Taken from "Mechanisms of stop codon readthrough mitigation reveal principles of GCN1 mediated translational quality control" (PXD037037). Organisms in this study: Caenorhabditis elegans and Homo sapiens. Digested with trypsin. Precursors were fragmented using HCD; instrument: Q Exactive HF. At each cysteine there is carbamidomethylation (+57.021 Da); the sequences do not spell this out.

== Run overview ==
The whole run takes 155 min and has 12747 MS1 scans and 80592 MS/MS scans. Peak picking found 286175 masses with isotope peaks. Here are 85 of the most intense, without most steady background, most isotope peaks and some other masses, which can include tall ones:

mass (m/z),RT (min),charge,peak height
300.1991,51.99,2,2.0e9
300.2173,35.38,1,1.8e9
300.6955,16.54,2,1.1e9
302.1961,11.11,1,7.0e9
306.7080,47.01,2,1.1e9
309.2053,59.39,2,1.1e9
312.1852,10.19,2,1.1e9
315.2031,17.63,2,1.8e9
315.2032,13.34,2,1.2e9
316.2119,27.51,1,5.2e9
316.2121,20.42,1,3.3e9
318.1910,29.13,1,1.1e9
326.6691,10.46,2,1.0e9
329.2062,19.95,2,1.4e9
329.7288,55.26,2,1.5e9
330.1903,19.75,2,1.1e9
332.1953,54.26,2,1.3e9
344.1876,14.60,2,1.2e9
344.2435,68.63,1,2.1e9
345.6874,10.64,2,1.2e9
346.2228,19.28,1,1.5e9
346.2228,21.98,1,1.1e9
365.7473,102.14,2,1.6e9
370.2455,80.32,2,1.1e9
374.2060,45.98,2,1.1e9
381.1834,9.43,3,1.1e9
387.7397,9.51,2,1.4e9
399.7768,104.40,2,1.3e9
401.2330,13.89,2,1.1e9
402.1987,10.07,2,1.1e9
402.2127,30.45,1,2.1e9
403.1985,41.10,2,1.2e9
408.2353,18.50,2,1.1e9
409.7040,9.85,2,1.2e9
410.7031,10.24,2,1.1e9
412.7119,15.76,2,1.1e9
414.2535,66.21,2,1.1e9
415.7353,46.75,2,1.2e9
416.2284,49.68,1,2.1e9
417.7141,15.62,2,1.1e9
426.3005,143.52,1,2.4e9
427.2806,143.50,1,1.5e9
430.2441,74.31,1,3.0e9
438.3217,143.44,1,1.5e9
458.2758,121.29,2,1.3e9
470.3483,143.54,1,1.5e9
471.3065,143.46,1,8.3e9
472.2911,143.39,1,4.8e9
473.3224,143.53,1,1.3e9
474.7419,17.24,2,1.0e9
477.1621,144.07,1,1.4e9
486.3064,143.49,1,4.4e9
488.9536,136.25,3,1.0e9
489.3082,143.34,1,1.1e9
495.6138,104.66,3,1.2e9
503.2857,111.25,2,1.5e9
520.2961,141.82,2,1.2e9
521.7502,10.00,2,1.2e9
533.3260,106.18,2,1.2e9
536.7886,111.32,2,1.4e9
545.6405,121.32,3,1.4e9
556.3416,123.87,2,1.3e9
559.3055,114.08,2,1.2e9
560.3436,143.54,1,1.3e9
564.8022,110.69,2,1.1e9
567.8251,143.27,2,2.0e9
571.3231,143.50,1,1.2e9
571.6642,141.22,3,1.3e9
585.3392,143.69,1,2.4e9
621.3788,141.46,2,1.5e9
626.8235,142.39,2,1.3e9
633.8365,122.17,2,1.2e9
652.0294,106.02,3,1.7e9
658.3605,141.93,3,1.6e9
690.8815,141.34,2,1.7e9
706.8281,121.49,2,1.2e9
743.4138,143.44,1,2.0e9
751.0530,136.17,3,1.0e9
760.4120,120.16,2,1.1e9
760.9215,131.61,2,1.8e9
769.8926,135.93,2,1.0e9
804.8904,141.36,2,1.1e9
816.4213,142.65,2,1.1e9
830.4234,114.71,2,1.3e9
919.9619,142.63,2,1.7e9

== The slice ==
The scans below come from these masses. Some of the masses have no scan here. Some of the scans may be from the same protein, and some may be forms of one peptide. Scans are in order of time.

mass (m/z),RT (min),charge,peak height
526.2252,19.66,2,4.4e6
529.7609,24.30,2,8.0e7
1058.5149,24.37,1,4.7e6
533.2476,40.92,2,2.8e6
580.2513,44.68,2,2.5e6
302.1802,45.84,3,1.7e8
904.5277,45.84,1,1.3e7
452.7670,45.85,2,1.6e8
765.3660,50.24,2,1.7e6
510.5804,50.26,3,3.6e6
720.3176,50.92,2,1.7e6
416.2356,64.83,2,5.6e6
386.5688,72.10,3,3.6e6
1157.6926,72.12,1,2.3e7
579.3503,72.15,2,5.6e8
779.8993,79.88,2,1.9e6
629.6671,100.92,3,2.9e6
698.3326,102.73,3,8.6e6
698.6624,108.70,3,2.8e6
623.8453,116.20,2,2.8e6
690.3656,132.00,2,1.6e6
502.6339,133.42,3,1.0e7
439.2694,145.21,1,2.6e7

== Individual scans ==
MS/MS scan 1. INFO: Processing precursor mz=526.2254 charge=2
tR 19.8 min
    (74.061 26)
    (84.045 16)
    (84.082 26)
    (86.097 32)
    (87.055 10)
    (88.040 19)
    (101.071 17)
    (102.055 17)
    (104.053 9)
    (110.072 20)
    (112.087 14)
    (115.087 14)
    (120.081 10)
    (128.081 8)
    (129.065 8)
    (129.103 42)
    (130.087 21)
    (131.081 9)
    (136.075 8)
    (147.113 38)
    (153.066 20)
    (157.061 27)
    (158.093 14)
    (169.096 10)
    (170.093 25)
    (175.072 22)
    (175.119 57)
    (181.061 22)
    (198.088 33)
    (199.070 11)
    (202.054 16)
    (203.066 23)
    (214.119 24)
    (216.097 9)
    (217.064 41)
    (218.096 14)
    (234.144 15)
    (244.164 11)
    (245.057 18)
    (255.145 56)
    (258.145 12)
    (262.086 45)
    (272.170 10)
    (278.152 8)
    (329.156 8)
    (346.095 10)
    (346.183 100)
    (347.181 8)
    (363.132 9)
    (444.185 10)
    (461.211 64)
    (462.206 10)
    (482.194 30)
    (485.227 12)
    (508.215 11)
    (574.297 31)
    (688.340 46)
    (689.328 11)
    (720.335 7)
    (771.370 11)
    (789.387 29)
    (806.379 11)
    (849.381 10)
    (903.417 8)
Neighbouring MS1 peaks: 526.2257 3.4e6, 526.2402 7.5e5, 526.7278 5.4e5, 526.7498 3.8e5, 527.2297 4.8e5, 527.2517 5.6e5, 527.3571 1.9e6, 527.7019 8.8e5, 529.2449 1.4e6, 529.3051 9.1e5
Peak labels: 147.113 y1 +K, 720.335 y6, 849.381 y7 +E, 203.066 b2 +SD, 129.103 y1-H2O, 130.087 y1-NH3, 258.145 y2-H2O, 175.072 a2, 74.061 immonium T, 84.045 immonium E-H2O, 84.082 immonium K-NH3, 86.097 immonium L/I, 88.040 immonium D, 102.055 immonium E
Best hit: SDEDDTLEK
Probability correct: 90%
Other possibilities: nothing close
From: Uncharacterized protein (CELE_E03H12.7, O02129)

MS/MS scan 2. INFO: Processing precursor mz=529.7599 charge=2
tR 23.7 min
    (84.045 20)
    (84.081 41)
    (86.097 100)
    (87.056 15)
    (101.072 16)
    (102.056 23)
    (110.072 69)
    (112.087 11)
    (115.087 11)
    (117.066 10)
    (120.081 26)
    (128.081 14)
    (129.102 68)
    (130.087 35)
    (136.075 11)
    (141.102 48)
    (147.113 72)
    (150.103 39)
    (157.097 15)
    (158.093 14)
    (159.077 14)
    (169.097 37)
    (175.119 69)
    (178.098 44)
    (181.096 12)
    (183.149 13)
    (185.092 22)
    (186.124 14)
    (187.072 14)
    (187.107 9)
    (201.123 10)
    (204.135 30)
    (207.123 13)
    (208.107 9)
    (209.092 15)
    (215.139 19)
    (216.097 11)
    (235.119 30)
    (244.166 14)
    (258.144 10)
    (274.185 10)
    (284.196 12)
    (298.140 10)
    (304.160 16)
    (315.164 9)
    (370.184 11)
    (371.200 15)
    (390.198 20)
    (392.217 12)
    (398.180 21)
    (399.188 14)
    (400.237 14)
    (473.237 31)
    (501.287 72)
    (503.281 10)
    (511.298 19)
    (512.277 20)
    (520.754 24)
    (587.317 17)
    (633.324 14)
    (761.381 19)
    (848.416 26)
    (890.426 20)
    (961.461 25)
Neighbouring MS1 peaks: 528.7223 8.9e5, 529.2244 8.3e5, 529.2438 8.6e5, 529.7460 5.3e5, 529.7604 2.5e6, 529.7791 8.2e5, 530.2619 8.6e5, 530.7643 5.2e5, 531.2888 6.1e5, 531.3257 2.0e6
Peak labels: 175.119 y1 +R, 304.160 y2 +E, 633.324 y5 +SIE, 761.381 y6 +Q, 890.426 y7 +E, 961.461 y8 +A, 169.097 b2 +PA, 298.140 b3 +E, 158.093 y1-NH3, 141.102 a2, 520.754 parent-H2O²⁺, 84.045 immonium E-H2O, 86.097 immonium L/I, 101.072 immonium Q, 102.056 immonium E, 112.087 immonium R-NH3
Best hit: PAEQSIEER
Probability correct: 99%
Other possibilities: nothing close
From: U4/U6 small nuclear ribonucleoprotein Prp3 (prp-3, Q21486)

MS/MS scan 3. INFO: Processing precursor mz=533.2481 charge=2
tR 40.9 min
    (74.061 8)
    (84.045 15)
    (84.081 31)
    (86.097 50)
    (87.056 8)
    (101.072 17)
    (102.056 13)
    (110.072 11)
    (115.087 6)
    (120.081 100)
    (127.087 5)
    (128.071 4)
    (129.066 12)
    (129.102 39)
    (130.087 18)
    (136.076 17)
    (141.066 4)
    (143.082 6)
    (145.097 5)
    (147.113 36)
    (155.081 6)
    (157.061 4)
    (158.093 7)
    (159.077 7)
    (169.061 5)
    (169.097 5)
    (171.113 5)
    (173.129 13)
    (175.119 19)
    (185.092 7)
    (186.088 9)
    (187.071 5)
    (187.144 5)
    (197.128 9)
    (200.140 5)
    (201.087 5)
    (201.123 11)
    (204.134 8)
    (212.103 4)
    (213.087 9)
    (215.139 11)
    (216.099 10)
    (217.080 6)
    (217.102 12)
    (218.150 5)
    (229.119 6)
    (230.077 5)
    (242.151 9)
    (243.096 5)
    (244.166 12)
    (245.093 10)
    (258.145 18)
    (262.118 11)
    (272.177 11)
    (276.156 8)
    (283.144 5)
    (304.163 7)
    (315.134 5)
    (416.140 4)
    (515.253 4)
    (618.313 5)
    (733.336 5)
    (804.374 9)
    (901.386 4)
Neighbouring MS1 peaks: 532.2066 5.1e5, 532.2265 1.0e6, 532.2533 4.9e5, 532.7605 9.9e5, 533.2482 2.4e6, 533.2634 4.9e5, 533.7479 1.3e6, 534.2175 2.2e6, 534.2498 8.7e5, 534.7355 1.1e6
Peak labels: 147.113 y1 +K, 276.156 y2 +E, 618.313 y5 +DNI, 733.336 y6 +D, 804.374 y7 +A, 262.118 b2 +FN, 129.102 y1-H2O, 130.087 y1-NH3, 258.145 y2-H2O, 245.093 b2-NH3, 416.140 int. NADD, 84.045 immonium E-H2O, 84.081 immonium K-NH3, 86.097 immonium L/I, 87.056 immonium N, 102.056 immonium E, 120.081 immonium F
Best hit: FNADDNIEK
Probability correct: 99%
Other possibilities: nothing close
From: UBX domain-containing protein (CELE_H40L08.1, O45628)

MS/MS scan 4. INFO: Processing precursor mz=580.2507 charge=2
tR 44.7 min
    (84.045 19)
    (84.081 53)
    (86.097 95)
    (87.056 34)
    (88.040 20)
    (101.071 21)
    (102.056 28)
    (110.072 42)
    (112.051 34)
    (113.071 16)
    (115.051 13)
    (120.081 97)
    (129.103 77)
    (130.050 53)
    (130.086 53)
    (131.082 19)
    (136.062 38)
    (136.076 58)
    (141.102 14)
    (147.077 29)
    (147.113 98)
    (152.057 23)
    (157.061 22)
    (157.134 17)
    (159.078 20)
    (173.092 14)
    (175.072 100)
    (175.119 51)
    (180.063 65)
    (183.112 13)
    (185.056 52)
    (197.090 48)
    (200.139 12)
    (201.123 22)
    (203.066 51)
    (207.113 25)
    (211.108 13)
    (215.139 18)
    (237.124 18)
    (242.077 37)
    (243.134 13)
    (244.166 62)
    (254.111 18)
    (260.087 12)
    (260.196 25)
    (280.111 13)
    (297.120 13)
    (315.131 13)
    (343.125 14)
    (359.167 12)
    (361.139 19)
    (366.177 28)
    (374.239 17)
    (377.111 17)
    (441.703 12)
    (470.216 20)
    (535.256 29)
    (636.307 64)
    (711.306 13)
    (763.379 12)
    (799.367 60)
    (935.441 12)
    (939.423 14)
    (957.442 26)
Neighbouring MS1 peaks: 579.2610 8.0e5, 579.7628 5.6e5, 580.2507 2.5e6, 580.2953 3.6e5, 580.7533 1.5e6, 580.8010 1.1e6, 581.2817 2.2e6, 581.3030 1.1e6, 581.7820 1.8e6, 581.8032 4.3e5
Peak labels: 147.113 y1 +K, 260.196 y2 +I, 535.256 y4 +CN(deam), 636.307 y5 +T, 799.367 y6 +Y, 957.442 y8 +GT, 203.066 b2 +DS, 260.087 b3 +G, 361.139 b4 +T, 129.103 y1-H2O, 130.086 y1-NH3, 441.703 y7-H2O²⁺, 939.423 y8-H2O, 470.216 y8-H2O²⁺, 185.056 b2-H2O, 242.077 b3-H2O, 343.125 b4-H2O, 88.040 a1, 175.072 a2, 131.082 int. GT-CO, 159.078 int. GT, 377.111 int. TCN(deam), 84.081 immonium K-NH3, 86.097 immonium L/I, 136.076 immonium Y
Best hit: DSGTYTCN(deam)IK
Probability correct: 98%
Other possibilities: nothing close
From: Disorganized muscle protein 1 (dim-1, Q18066)

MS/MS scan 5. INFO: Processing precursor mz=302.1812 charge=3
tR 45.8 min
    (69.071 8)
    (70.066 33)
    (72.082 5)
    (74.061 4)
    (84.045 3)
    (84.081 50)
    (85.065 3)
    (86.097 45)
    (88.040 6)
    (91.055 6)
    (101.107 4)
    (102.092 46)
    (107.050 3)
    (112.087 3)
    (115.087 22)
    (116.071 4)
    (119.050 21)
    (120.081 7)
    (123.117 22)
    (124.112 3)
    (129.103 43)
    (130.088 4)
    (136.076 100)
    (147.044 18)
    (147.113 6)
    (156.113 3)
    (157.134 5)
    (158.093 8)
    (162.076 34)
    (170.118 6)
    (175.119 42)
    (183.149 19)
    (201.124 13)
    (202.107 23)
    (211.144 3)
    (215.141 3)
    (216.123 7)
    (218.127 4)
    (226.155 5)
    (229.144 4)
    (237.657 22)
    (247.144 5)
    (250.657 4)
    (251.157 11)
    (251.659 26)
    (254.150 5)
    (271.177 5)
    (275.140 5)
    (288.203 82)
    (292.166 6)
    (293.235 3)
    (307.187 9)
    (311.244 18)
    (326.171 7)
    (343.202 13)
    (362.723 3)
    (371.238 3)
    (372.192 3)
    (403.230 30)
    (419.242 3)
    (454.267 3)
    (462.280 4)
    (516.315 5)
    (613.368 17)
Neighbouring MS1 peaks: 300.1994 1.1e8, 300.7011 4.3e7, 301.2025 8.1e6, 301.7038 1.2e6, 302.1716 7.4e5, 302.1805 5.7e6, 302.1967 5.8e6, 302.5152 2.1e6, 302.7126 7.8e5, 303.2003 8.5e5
Peak labels: 175.119 y1 +R, 288.203 y2 +L, 403.230 y3 +D, 516.315 y4 +I, 613.368 y5 +P, 307.187 y5²⁺, 371.238 y6²⁺ +K, 292.166 b2 +YK, 251.659 b4²⁺ +PI, 158.093 y1-NH3, 271.177 y2-NH3, 362.723 y6-NH3²⁺, 275.140 b2-NH3, 372.192 b3-NH3, 183.149 int. PI-CO, 211.144 int. PI, 226.155 int. KP, 326.171 int. PID, 454.267 int. KPID, 70.066 immonium P, 84.081 immonium K-NH3, 86.097 immonium L/I, 88.040 immonium D, 101.107 immonium K, 112.087 immonium R-NH3, 136.076 immonium Y
Best hit: YKPIDLR
Probability correct: 98%
Other possibilities: nothing close
From: Large ribosomal subunit protein uL29 (rpl-35, P34662) (or a close relative)

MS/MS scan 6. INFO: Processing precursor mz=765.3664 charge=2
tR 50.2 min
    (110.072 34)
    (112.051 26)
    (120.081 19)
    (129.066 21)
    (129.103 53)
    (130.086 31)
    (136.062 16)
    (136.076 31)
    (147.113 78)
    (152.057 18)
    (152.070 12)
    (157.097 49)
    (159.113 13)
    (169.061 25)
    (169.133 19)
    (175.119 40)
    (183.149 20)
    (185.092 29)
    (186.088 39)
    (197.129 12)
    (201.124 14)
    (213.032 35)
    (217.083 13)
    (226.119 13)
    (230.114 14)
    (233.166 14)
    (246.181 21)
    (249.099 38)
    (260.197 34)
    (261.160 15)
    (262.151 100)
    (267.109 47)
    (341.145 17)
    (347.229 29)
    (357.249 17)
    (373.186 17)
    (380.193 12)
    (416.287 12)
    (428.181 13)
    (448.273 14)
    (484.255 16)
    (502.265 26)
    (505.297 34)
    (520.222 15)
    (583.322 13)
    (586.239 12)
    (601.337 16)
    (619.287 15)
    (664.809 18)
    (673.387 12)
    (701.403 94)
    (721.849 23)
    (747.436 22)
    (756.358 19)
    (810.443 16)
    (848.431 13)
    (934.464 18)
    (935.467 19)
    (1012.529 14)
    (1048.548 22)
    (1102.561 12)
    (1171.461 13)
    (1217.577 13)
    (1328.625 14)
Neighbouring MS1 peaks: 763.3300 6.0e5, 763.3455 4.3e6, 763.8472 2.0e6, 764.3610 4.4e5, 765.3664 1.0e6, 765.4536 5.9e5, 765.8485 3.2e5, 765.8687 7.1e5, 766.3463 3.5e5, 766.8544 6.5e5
Peak labels: 147.113 y1 +K, 260.197 y2 +L, 416.287 y4 +GV, 673.387 y6 +QE, 810.443 y7 +H, 1102.561 y9 +YE, 1217.577 y10 +D, 721.849 y12²⁺ +PQ, 185.092 b2 +SP, 428.181 b4 +QD, 1171.461 b10, 586.239 b10²⁺, 129.103 y1-H2O, 130.086 y1-NH3, 1328.625 y11-NH3, 664.809 y11-NH3²⁺, 157.097 a2, 756.358 parent-H2O²⁺, 341.145 int. PQD, 110.072 immonium H, 136.076 immonium Y
Best hit: SPQDYEHQEGVLK
Probability correct: 99%
Other possibilities: nothing close
From: Calx-beta domain-containing protein (ncx-1, G5EF08)

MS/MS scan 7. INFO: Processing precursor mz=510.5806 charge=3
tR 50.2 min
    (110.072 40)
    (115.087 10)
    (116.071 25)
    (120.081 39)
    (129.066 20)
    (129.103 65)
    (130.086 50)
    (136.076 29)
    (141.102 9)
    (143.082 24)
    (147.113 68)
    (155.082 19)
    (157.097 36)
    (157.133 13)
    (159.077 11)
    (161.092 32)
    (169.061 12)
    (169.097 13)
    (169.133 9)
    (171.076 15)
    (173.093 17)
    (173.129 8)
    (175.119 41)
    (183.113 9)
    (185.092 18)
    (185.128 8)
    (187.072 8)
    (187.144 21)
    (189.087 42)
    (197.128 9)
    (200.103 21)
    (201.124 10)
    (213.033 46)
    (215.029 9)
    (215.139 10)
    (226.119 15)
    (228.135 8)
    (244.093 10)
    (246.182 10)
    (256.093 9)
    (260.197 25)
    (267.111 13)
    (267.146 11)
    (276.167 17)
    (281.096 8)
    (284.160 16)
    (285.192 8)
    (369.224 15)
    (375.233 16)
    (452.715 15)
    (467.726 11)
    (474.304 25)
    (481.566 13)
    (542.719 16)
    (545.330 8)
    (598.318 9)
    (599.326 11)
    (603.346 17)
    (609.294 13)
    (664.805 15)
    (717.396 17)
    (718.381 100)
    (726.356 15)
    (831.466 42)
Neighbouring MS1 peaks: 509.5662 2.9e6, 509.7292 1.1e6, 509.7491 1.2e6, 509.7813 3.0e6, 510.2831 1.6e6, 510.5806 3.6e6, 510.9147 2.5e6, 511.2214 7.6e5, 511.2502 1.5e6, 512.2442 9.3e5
The same neutral mass as scan 6, in a different charge state and at about the same time. The peaks in common include scan 6's b2, y1 and y2.
Peak labels: 147.113 y1 +K, 260.197 y2 +L, 545.330 y5 +EGV, 609.294 y10²⁺, 481.566 y12³⁺ +PQ, 185.092 b2 +SP, 129.103 y1-H2O, 130.086 y1-NH3, 664.805 y11-NH3²⁺, 157.097 a2, 110.072 immonium H, 136.076 immonium Y
Best hit: SPQDYEHQEGVLK
Probability correct: 90%
Other possibilities: nothing close
From: Calx-beta domain-containing protein (ncx-1, G5EF08)

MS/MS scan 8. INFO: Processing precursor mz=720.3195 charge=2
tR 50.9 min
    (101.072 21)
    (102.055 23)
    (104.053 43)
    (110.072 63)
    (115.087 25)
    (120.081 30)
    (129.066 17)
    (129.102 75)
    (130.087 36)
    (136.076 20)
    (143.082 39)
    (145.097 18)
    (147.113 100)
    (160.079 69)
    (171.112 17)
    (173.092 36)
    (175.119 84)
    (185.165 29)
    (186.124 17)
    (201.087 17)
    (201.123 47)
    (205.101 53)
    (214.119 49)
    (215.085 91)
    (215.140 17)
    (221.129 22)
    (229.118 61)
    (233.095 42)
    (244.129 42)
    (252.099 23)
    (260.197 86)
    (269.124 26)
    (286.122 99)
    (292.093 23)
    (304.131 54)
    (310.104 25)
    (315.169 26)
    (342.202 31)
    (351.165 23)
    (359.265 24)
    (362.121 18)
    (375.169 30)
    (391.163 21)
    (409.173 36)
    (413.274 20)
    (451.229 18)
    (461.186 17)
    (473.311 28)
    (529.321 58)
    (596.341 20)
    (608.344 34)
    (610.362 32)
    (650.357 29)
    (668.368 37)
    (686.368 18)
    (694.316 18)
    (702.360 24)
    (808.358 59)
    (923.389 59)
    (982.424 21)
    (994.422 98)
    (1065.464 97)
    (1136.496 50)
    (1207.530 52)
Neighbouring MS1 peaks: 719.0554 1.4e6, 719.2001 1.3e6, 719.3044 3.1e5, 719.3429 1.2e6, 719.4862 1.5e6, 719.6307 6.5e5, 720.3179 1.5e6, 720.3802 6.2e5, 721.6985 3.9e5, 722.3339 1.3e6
Peak labels: 175.119 y1 +R, 451.229 y3 +FE, 694.316 y5 +NE, 808.358 y6 +N, 923.389 y7 +D, 994.422 y8 +A, 1065.464 y9 +A, 1136.496 y10 +A, 1207.530 y11 +A, 233.095 b2 +MT, 304.131 b3 +A, 375.169 b4 +A, 215.085 b2-H2O, 286.122 b3-H2O, 205.101 a2, 214.119 int. AAA, 244.129 int. TAA, 315.169 int. TAAA, 391.163 int. NEF, 102.055 immonium E, 104.053 immonium M, 120.081 immonium F
Best hit: MTAAAADNNEFER
Probability correct: 99%
Other possibilities: nothing close
From: Intron-binding protein aquarius (emb-4, Q9U1Q7)

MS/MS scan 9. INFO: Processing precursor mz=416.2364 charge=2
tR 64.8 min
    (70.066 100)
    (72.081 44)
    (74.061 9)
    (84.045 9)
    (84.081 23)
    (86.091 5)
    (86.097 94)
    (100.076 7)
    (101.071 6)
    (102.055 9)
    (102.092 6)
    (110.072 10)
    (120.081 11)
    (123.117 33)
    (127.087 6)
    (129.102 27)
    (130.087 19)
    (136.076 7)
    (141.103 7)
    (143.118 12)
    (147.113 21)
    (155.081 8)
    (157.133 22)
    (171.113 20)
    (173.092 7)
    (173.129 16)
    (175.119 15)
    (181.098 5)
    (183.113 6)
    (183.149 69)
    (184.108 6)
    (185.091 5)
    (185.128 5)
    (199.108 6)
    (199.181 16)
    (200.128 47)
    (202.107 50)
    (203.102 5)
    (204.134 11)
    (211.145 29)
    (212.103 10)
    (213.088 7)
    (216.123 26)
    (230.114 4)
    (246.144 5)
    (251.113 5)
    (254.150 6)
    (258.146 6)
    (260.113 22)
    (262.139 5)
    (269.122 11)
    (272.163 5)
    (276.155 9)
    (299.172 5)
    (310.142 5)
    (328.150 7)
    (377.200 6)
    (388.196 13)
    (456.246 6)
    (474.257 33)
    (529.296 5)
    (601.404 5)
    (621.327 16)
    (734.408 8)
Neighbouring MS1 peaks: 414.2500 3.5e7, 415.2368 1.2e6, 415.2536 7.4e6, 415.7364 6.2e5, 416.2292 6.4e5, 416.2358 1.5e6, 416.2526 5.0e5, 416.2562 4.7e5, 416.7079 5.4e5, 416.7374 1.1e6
Peak labels: 147.113 y1 +K, 276.155 y2 +E, 377.200 y3 +T, 474.257 y4 +P, 621.327 y5 +F, 734.408 y6 +L, 211.145 b2 +PL, 129.102 y1-H2O, 130.087 y1-NH3, 258.146 y2-H2O, 456.246 y4-H2O, 183.149 a2, 171.113 int. PT-CO, 181.098 int. PT-H2O, 199.108 int. PT, 310.142 int. PTE-H2O, 328.150 int. PTE, 70.066 immonium P, 74.061 immonium T, 84.045 immonium E-H2O, 84.081 immonium K-NH3, 86.097 immonium L/I, 102.055 immonium E, 120.081 immonium F
Best hit: PLFPTEK
Probability correct: 99%
Other possibilities: nothing close
From: Intron-binding protein aquarius (emb-4, Q9U1Q7)

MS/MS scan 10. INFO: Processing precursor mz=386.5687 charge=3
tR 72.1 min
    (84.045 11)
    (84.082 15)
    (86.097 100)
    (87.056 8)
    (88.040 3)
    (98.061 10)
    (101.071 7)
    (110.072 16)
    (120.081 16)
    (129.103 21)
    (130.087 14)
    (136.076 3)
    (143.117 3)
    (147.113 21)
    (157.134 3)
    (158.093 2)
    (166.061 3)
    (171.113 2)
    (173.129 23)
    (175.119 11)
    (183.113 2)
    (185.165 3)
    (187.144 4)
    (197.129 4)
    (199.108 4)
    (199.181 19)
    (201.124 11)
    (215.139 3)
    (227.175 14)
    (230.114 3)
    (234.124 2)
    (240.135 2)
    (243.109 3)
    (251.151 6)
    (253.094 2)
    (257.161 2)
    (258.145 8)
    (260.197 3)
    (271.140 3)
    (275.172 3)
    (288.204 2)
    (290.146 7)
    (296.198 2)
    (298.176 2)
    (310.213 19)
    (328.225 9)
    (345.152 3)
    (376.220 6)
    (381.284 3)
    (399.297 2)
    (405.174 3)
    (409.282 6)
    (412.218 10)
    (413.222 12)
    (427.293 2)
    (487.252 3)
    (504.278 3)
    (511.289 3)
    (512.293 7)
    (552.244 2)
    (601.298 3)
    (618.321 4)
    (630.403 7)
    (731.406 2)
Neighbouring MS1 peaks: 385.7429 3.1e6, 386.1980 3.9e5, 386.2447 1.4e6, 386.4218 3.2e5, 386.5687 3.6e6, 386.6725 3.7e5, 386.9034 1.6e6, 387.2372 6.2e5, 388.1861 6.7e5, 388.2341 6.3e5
Peak labels: 147.113 y1 +K, 275.172 y2 +Q, 376.220 y3 +T, 504.278 y4 +Q, 618.321 y5 +N, 731.406 y6 +I, 227.175 b2 +LL, 328.225 b3 +T, 427.293 b4 +V, 129.103 y1-H2O, 130.087 y1-NH3, 257.161 y2-H2O, 258.145 y2-NH3, 487.252 y4-NH3, 601.298 y5-NH3, 310.213 b3-H2O, 409.282 b4-H2O, 199.181 a2, 399.297 a4, 173.129 int. TV-CO, 183.113 int. TV-H2O, 187.144 int. LT-CO, 197.129 int. LT-H2O, 201.124 int. TV, 215.139 int. LT, 230.114 int. QT, 243.109 int. NQ, 84.045 immonium Q-NH3, 84.082 immonium K-NH3, 86.097 immonium L/I, 87.056 immonium N, 101.071 immonium Q
Best hit: LLTVINQTQK
Probability correct: 99%
Other possibilities: nothing close
From: Large ribosomal subunit protein uL29 (rpl-35, P34662)

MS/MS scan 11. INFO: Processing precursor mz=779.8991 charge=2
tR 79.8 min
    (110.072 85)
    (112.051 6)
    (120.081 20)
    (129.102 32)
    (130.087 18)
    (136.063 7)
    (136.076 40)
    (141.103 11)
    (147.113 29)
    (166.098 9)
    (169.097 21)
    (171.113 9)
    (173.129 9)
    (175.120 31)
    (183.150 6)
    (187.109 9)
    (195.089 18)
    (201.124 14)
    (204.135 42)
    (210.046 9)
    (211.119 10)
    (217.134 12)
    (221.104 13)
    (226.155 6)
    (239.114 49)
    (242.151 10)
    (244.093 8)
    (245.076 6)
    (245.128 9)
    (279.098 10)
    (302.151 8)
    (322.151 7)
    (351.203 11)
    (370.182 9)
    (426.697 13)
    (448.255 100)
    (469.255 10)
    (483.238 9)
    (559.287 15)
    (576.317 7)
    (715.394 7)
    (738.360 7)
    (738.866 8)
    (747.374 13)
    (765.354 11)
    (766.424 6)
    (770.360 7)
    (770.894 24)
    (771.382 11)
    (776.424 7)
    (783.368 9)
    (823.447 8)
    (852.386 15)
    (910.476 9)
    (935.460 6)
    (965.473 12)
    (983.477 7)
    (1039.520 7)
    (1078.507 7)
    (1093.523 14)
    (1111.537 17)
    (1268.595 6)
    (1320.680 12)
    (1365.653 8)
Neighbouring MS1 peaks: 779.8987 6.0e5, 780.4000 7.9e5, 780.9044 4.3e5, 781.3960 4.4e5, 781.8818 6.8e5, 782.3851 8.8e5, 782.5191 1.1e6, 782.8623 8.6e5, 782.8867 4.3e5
Peak labels: 147.113 y1 +K, 204.135 y2 +G, 351.203 y3 +F, 448.255 y4 +P, 576.317 y5 +Q, 776.424 y7 +SL, 1320.680 y13, 239.114 b2 +HT, 783.368 b8, 983.477 b10 +SL, 1111.537 b11 +Q, 129.102 y1-H2O, 130.087 y1-NH3, 187.109 y2-NH3, 559.287 y5-NH3, 221.104 b2-H2O, 322.151 b3-H2O, 765.354 b8-H2O, 852.386 b9-H2O, 426.697 b9-H2O²⁺, 965.473 b10-H2O, 483.238 b10-H2O²⁺, 1093.523 b11-H2O, 211.119 a2, 770.894 parent-H2O²⁺, 771.382 parent-NH3²⁺, 173.129 int. TV-CO, 201.124 int. TV, 217.134 int. PF-CO, 242.151 int. LQ, 244.093 int. GDA, 245.128 int. PF, 302.151 int. PFG, 110.072 immonium H, 120.081 immonium F
Best hit: HTTGDATVSLQPFGK
Probability correct: 99%
Other possibilities: nothing close
From: Neuroglian (sax-7, Q53U87)

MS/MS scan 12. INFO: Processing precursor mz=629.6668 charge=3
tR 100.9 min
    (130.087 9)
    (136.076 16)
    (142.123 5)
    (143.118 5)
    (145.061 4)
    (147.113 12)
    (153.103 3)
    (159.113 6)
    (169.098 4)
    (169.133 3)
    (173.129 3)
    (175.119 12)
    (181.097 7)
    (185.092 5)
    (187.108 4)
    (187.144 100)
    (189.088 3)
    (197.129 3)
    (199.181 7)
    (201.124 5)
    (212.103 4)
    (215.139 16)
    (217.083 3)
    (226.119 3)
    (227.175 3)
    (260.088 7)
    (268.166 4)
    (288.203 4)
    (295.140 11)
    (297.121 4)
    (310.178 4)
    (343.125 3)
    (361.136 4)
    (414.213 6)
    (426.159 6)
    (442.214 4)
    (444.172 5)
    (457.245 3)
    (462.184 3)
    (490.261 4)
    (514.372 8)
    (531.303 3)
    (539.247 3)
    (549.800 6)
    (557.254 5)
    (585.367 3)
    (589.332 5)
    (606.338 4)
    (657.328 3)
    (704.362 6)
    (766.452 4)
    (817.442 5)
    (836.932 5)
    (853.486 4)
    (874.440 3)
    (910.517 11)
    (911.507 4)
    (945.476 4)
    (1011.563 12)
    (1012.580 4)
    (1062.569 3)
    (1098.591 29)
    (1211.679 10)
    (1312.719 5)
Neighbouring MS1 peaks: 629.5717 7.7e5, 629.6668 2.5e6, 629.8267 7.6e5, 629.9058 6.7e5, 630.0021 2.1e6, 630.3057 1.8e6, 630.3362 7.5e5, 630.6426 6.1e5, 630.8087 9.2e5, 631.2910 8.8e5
Peak labels: 175.119 y1 +R, 288.203 y2 +I, 514.372 y4 +LL, 766.452 y6 +HD, 853.486 y7 +S, 910.517 y8 +G, 1011.563 y9 +T, 1098.591 y10 +S, 549.800 y10²⁺, 1211.679 y11 +L, 606.338 y11²⁺, 1312.719 y12 +T, 836.932 y16²⁺, 215.139 b2 +TI, 197.129 b2-H2O, 557.254 b6-H2O, 187.144 a2, 145.061 int. SG, 173.129 int. IS-CO, 189.088 int. ST, 199.181 int. LL-CO, 201.124 int. IS, 217.083 int. DT, 227.175 int. LL, 260.088 int. SGD, 361.136 int. SGDT
Best hit: TISGDTTLSTGSHDLLIR
Probability correct: 99%
Other possibilities: nothing close
From: UBX domain-containing protein (CELE_H40L08.1, O45628)

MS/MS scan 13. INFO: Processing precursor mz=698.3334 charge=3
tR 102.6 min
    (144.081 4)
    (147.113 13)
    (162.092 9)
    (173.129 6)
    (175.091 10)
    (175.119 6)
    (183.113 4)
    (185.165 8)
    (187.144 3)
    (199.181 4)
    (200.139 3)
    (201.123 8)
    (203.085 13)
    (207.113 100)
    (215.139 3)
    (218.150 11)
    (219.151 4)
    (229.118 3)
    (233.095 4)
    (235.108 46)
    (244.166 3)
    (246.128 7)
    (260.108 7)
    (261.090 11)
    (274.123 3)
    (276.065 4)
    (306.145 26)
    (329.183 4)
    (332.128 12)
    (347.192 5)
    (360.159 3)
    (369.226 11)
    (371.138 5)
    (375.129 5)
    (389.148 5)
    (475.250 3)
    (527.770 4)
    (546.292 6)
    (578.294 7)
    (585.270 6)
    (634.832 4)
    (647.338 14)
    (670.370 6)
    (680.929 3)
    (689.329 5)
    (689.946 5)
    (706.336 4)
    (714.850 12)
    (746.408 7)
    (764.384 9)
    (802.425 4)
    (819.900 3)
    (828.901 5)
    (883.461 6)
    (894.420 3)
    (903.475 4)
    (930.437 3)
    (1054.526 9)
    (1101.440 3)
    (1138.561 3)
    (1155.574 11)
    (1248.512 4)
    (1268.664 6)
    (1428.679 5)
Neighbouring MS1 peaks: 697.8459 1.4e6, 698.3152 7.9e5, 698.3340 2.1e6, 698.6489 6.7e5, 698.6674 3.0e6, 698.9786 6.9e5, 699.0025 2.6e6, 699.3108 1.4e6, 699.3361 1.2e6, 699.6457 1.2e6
Peak labels: 147.113 y1 +K, 218.150 y2 +A, 347.192 y3 +E, 475.250 y4 +Q, 546.292 y5 +A, 647.338 y6 +T, 746.408 y7 +V, 883.461 y8 +H, 1054.526 y10 +GN, 527.770 y10²⁺, 1155.574 y11 +T, 578.294 y11²⁺, 1268.664 y12 +L, 634.832 y12²⁺, 1428.679 y13 +C, 714.850 y13²⁺, 764.384 y14²⁺ +V, 828.901 y15²⁺ +E, 894.420 y16²⁺ +M, 235.108 b2 +SF, 306.145 b3 +A, 200.139 y2-H2O, 201.123 y2-NH3, 329.183 y3-H2O, 1138.561 y11-NH3, 706.336 y13-NH3²⁺, 819.900 y15-H2O²⁺, 207.113 a2, 175.091 int. AM-CO, 187.144 int. LT-CO, 203.085 int. AM, 215.139 int. LT, 229.118 int. EV, 233.095 int. ME-CO, 246.128 int. CL-CO, 260.108 int. VC, 261.090 int. ME, 274.123 int. CL, 332.128 int. AME, 360.159 int. MEV, 371.138 int. EVC-H2O, 389.148 int. EVC
Best hit: SFAMEVCLTGNHVTAQEAK
Probability correct: 99%
Other possibilities: nothing close
From: Probable enoyl-CoA hydratase, mitochondrial (ech-6, P34559)

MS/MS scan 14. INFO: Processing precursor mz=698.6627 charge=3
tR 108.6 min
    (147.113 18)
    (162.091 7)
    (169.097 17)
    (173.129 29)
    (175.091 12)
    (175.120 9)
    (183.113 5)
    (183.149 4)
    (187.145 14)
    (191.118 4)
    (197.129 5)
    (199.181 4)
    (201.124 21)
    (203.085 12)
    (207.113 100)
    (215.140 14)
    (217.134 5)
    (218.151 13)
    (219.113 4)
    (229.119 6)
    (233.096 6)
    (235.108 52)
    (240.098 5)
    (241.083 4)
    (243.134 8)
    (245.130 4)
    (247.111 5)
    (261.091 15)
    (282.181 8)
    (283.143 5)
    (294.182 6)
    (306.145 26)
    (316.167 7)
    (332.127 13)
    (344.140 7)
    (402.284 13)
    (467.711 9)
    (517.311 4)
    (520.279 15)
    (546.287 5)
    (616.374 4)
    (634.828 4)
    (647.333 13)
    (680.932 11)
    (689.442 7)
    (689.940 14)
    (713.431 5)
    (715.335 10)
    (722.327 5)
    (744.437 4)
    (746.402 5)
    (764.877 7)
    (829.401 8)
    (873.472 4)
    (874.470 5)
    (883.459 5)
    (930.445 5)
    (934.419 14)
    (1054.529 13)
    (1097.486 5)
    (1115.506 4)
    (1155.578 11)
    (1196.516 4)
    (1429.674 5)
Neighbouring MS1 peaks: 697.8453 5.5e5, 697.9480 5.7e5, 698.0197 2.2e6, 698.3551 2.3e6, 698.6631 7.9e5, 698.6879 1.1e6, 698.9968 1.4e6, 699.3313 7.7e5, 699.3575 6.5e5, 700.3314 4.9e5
Peak labels: no ion series assigned
Best hit: no peptide assigned

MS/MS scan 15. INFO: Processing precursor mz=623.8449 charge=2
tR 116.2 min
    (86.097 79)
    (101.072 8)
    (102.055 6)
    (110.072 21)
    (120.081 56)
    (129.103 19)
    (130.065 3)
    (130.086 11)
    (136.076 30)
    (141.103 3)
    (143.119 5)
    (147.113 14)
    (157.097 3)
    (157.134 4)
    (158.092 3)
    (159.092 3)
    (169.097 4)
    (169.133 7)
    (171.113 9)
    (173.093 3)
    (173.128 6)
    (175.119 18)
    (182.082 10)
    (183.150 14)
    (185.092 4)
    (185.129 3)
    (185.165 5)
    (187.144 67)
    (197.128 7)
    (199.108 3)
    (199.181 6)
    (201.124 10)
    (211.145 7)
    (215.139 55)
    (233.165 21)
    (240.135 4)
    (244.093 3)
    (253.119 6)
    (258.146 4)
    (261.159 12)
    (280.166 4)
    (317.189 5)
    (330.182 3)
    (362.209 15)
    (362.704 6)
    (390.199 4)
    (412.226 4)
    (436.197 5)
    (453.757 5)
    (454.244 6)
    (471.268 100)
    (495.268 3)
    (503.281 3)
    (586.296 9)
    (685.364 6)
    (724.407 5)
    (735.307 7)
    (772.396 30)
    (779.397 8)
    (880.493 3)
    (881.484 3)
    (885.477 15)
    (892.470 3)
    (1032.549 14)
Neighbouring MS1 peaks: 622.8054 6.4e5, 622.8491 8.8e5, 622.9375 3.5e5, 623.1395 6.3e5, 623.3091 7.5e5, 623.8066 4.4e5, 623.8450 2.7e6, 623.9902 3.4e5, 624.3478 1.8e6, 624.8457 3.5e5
Peak labels: 175.119 y1 +R, 471.268 y4 +PAQ, 586.296 y5 +D, 685.364 y6 +V, 772.396 y7 +S, 885.477 y8 +L, 1032.549 y9 +F, 215.139 b2 +TL, 362.209 b3 +F, 158.092 y1-NH3, 454.244 y4-NH3, 197.128 b2-H2O, 187.144 a2, 141.103 int. PA-CO, 169.097 int. PA, 173.128 int. LS-CO, 201.124 int. LS, 233.165 int. LF-CO, 261.159 int. LF, 86.097 immonium L/I, 101.072 immonium Q, 120.081 immonium F
Best hit: TLFLSVDPAQR
Probability correct: 99%
Other possibilities: nothing close
From: Prostaglandin reductase 2 (CELE_M106.3, Q0G840)

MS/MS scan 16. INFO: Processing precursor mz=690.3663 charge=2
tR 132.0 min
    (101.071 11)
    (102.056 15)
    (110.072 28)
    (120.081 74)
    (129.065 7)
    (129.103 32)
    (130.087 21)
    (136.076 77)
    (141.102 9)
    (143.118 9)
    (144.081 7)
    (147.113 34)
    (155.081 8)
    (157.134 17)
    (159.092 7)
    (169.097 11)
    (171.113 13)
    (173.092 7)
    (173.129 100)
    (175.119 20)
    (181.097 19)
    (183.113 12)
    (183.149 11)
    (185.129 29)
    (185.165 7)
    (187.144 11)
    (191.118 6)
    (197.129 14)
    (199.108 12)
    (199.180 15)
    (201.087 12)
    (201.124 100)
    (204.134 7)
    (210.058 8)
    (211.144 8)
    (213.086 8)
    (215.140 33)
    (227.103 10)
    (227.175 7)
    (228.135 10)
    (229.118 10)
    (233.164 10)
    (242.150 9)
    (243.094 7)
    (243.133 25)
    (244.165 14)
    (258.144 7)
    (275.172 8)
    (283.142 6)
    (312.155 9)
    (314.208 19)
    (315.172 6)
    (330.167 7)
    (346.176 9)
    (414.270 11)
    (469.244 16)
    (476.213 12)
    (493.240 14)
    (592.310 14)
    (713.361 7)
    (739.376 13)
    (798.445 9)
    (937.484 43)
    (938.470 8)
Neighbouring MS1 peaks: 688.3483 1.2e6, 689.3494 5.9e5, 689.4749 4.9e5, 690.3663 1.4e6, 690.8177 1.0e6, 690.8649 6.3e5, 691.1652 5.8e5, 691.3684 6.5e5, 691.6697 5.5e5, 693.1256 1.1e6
Peak labels: 147.113 y1 +K, 275.172 y2 +Q, 493.240 y3 +W(diox), 592.310 y4 +V, 739.376 y5 +F, 937.484 y7 +PT, 469.244 y7²⁺, 201.124 b2 +SI, 314.208 b3 +L, 129.103 y1-H2O, 130.087 y1-NH3, 258.144 y2-NH3, 476.213 y3-NH3, 183.113 b2-H2O, 173.129 a2, 171.113 int. PT-CO, 181.097 int. PT-H2O, 199.108 int. PT, 199.180 int. IL-CO, 215.140 int. LE-CO, 227.103 int. EP, 227.175 int. IL, 243.133 int. LE, 346.176 int. PTF, 101.071 immonium Q, 102.056 immonium E, 120.081 immonium F, 159.092 immonium W
Best hit: SILEPTFVW(diox)QK
Probability correct: 90%
Other possibilities: nothing close
From: Disorganized muscle protein 1 (dim-1, Q18066)

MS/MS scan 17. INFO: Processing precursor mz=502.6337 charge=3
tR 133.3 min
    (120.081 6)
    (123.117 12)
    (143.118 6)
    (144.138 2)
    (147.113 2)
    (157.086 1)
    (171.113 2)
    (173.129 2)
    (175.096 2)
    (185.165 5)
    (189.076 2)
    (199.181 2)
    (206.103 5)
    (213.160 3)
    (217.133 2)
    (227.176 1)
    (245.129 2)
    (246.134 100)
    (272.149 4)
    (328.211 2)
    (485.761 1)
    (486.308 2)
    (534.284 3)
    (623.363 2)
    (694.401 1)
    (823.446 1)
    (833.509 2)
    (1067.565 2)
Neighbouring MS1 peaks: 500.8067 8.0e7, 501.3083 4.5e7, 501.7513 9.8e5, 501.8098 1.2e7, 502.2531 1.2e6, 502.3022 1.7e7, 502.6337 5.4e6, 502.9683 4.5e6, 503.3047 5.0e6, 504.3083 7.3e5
Peak labels: 486.308 y4, 623.363 y5 +H, 694.401 y6 +A, 823.446 y7 +E, 485.761 y8²⁺ +F, 1067.565 y9 +P, 534.284 y9²⁺, 213.160 b2 +LV, 185.165 a2, 120.081 immonium F
Best hit: LVILPFEAHPTIR
Probability correct: 90%
Other possibilities: nothing close
From: Intron-binding protein aquarius (emb-4, Q9U1Q7)

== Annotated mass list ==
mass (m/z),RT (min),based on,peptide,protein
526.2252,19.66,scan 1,SDEDDTLEK,Uncharacterized protein (O02129)
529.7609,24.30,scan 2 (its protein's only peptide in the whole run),PAEQSIEER,prp-3 (rests on one peptide)
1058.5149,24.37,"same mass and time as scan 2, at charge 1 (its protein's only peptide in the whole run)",PAEQSIEER,prp-3 (rests on one peptide)
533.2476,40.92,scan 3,FNADDNIEK,UBX domain-containing protein (O45628)
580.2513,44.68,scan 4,DSGTYTCN(deam)IK,dim-1
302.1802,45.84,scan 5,YKPIDLR,rpl-35 (or a close relative)
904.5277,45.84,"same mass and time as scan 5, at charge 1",YKPIDLR,rpl-35 (or a close relative)
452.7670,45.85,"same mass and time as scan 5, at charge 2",YKPIDLR,rpl-35 (or a close relative)
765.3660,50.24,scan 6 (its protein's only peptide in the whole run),SPQDYEHQEGVLK,ncx-1 (rests on one peptide)
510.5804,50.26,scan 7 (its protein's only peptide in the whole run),SPQDYEHQEGVLK,ncx-1 (rests on one peptide)
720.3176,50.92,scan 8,MTAAAADNNEFER,emb-4
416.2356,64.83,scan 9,PLFPTEK,emb-4
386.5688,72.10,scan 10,LLTVINQTQK,rpl-35
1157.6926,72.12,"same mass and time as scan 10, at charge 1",LLTVINQTQK,rpl-35
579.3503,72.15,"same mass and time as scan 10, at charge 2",LLTVINQTQK,rpl-35
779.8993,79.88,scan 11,HTTGDATVSLQPFGK,sax-7
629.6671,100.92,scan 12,TISGDTTLSTGSHDLLIR,UBX domain-containing protein (O45628)
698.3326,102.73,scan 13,SFAMEVCLTGNHVTAQEAK,ech-6
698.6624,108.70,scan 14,unlabelled,-
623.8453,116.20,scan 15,TLFLSVDPAQR,Prostaglandin reductase 2 (Q0G840)
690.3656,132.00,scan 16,SILEPTFVW(diox)QK,dim-1
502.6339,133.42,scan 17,LVILPFEAHPTIR,emb-4
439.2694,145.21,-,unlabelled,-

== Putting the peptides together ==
- Scans 3 and 12: 2 peptides of UBX domain-containing protein (CELE_H40L08.1, O45628). These scans cover residues 338-355 and 365-373 of its 444 residues.
- Scans 4 and 16: 2 peptides of Disorganized muscle protein 1 (dim-1, Q18066). These scans cover residues 447-457 and 604-613 of its 640 residues.
- Scans 5 and 10: 2 peptides of Large ribosomal subunit protein uL29 (rpl-35, P34662). These scans cover residues 57-66 and 78-84 of its 123 residues. 1 of the peptides could also come from a close relative.
- Scans 8, 9 and 17: 3 peptides of Intron-binding protein aquarius (emb-4, Q9U1Q7). These scans cover residues 202-214, 435-441 and 1332-1344 of its 1467 residues.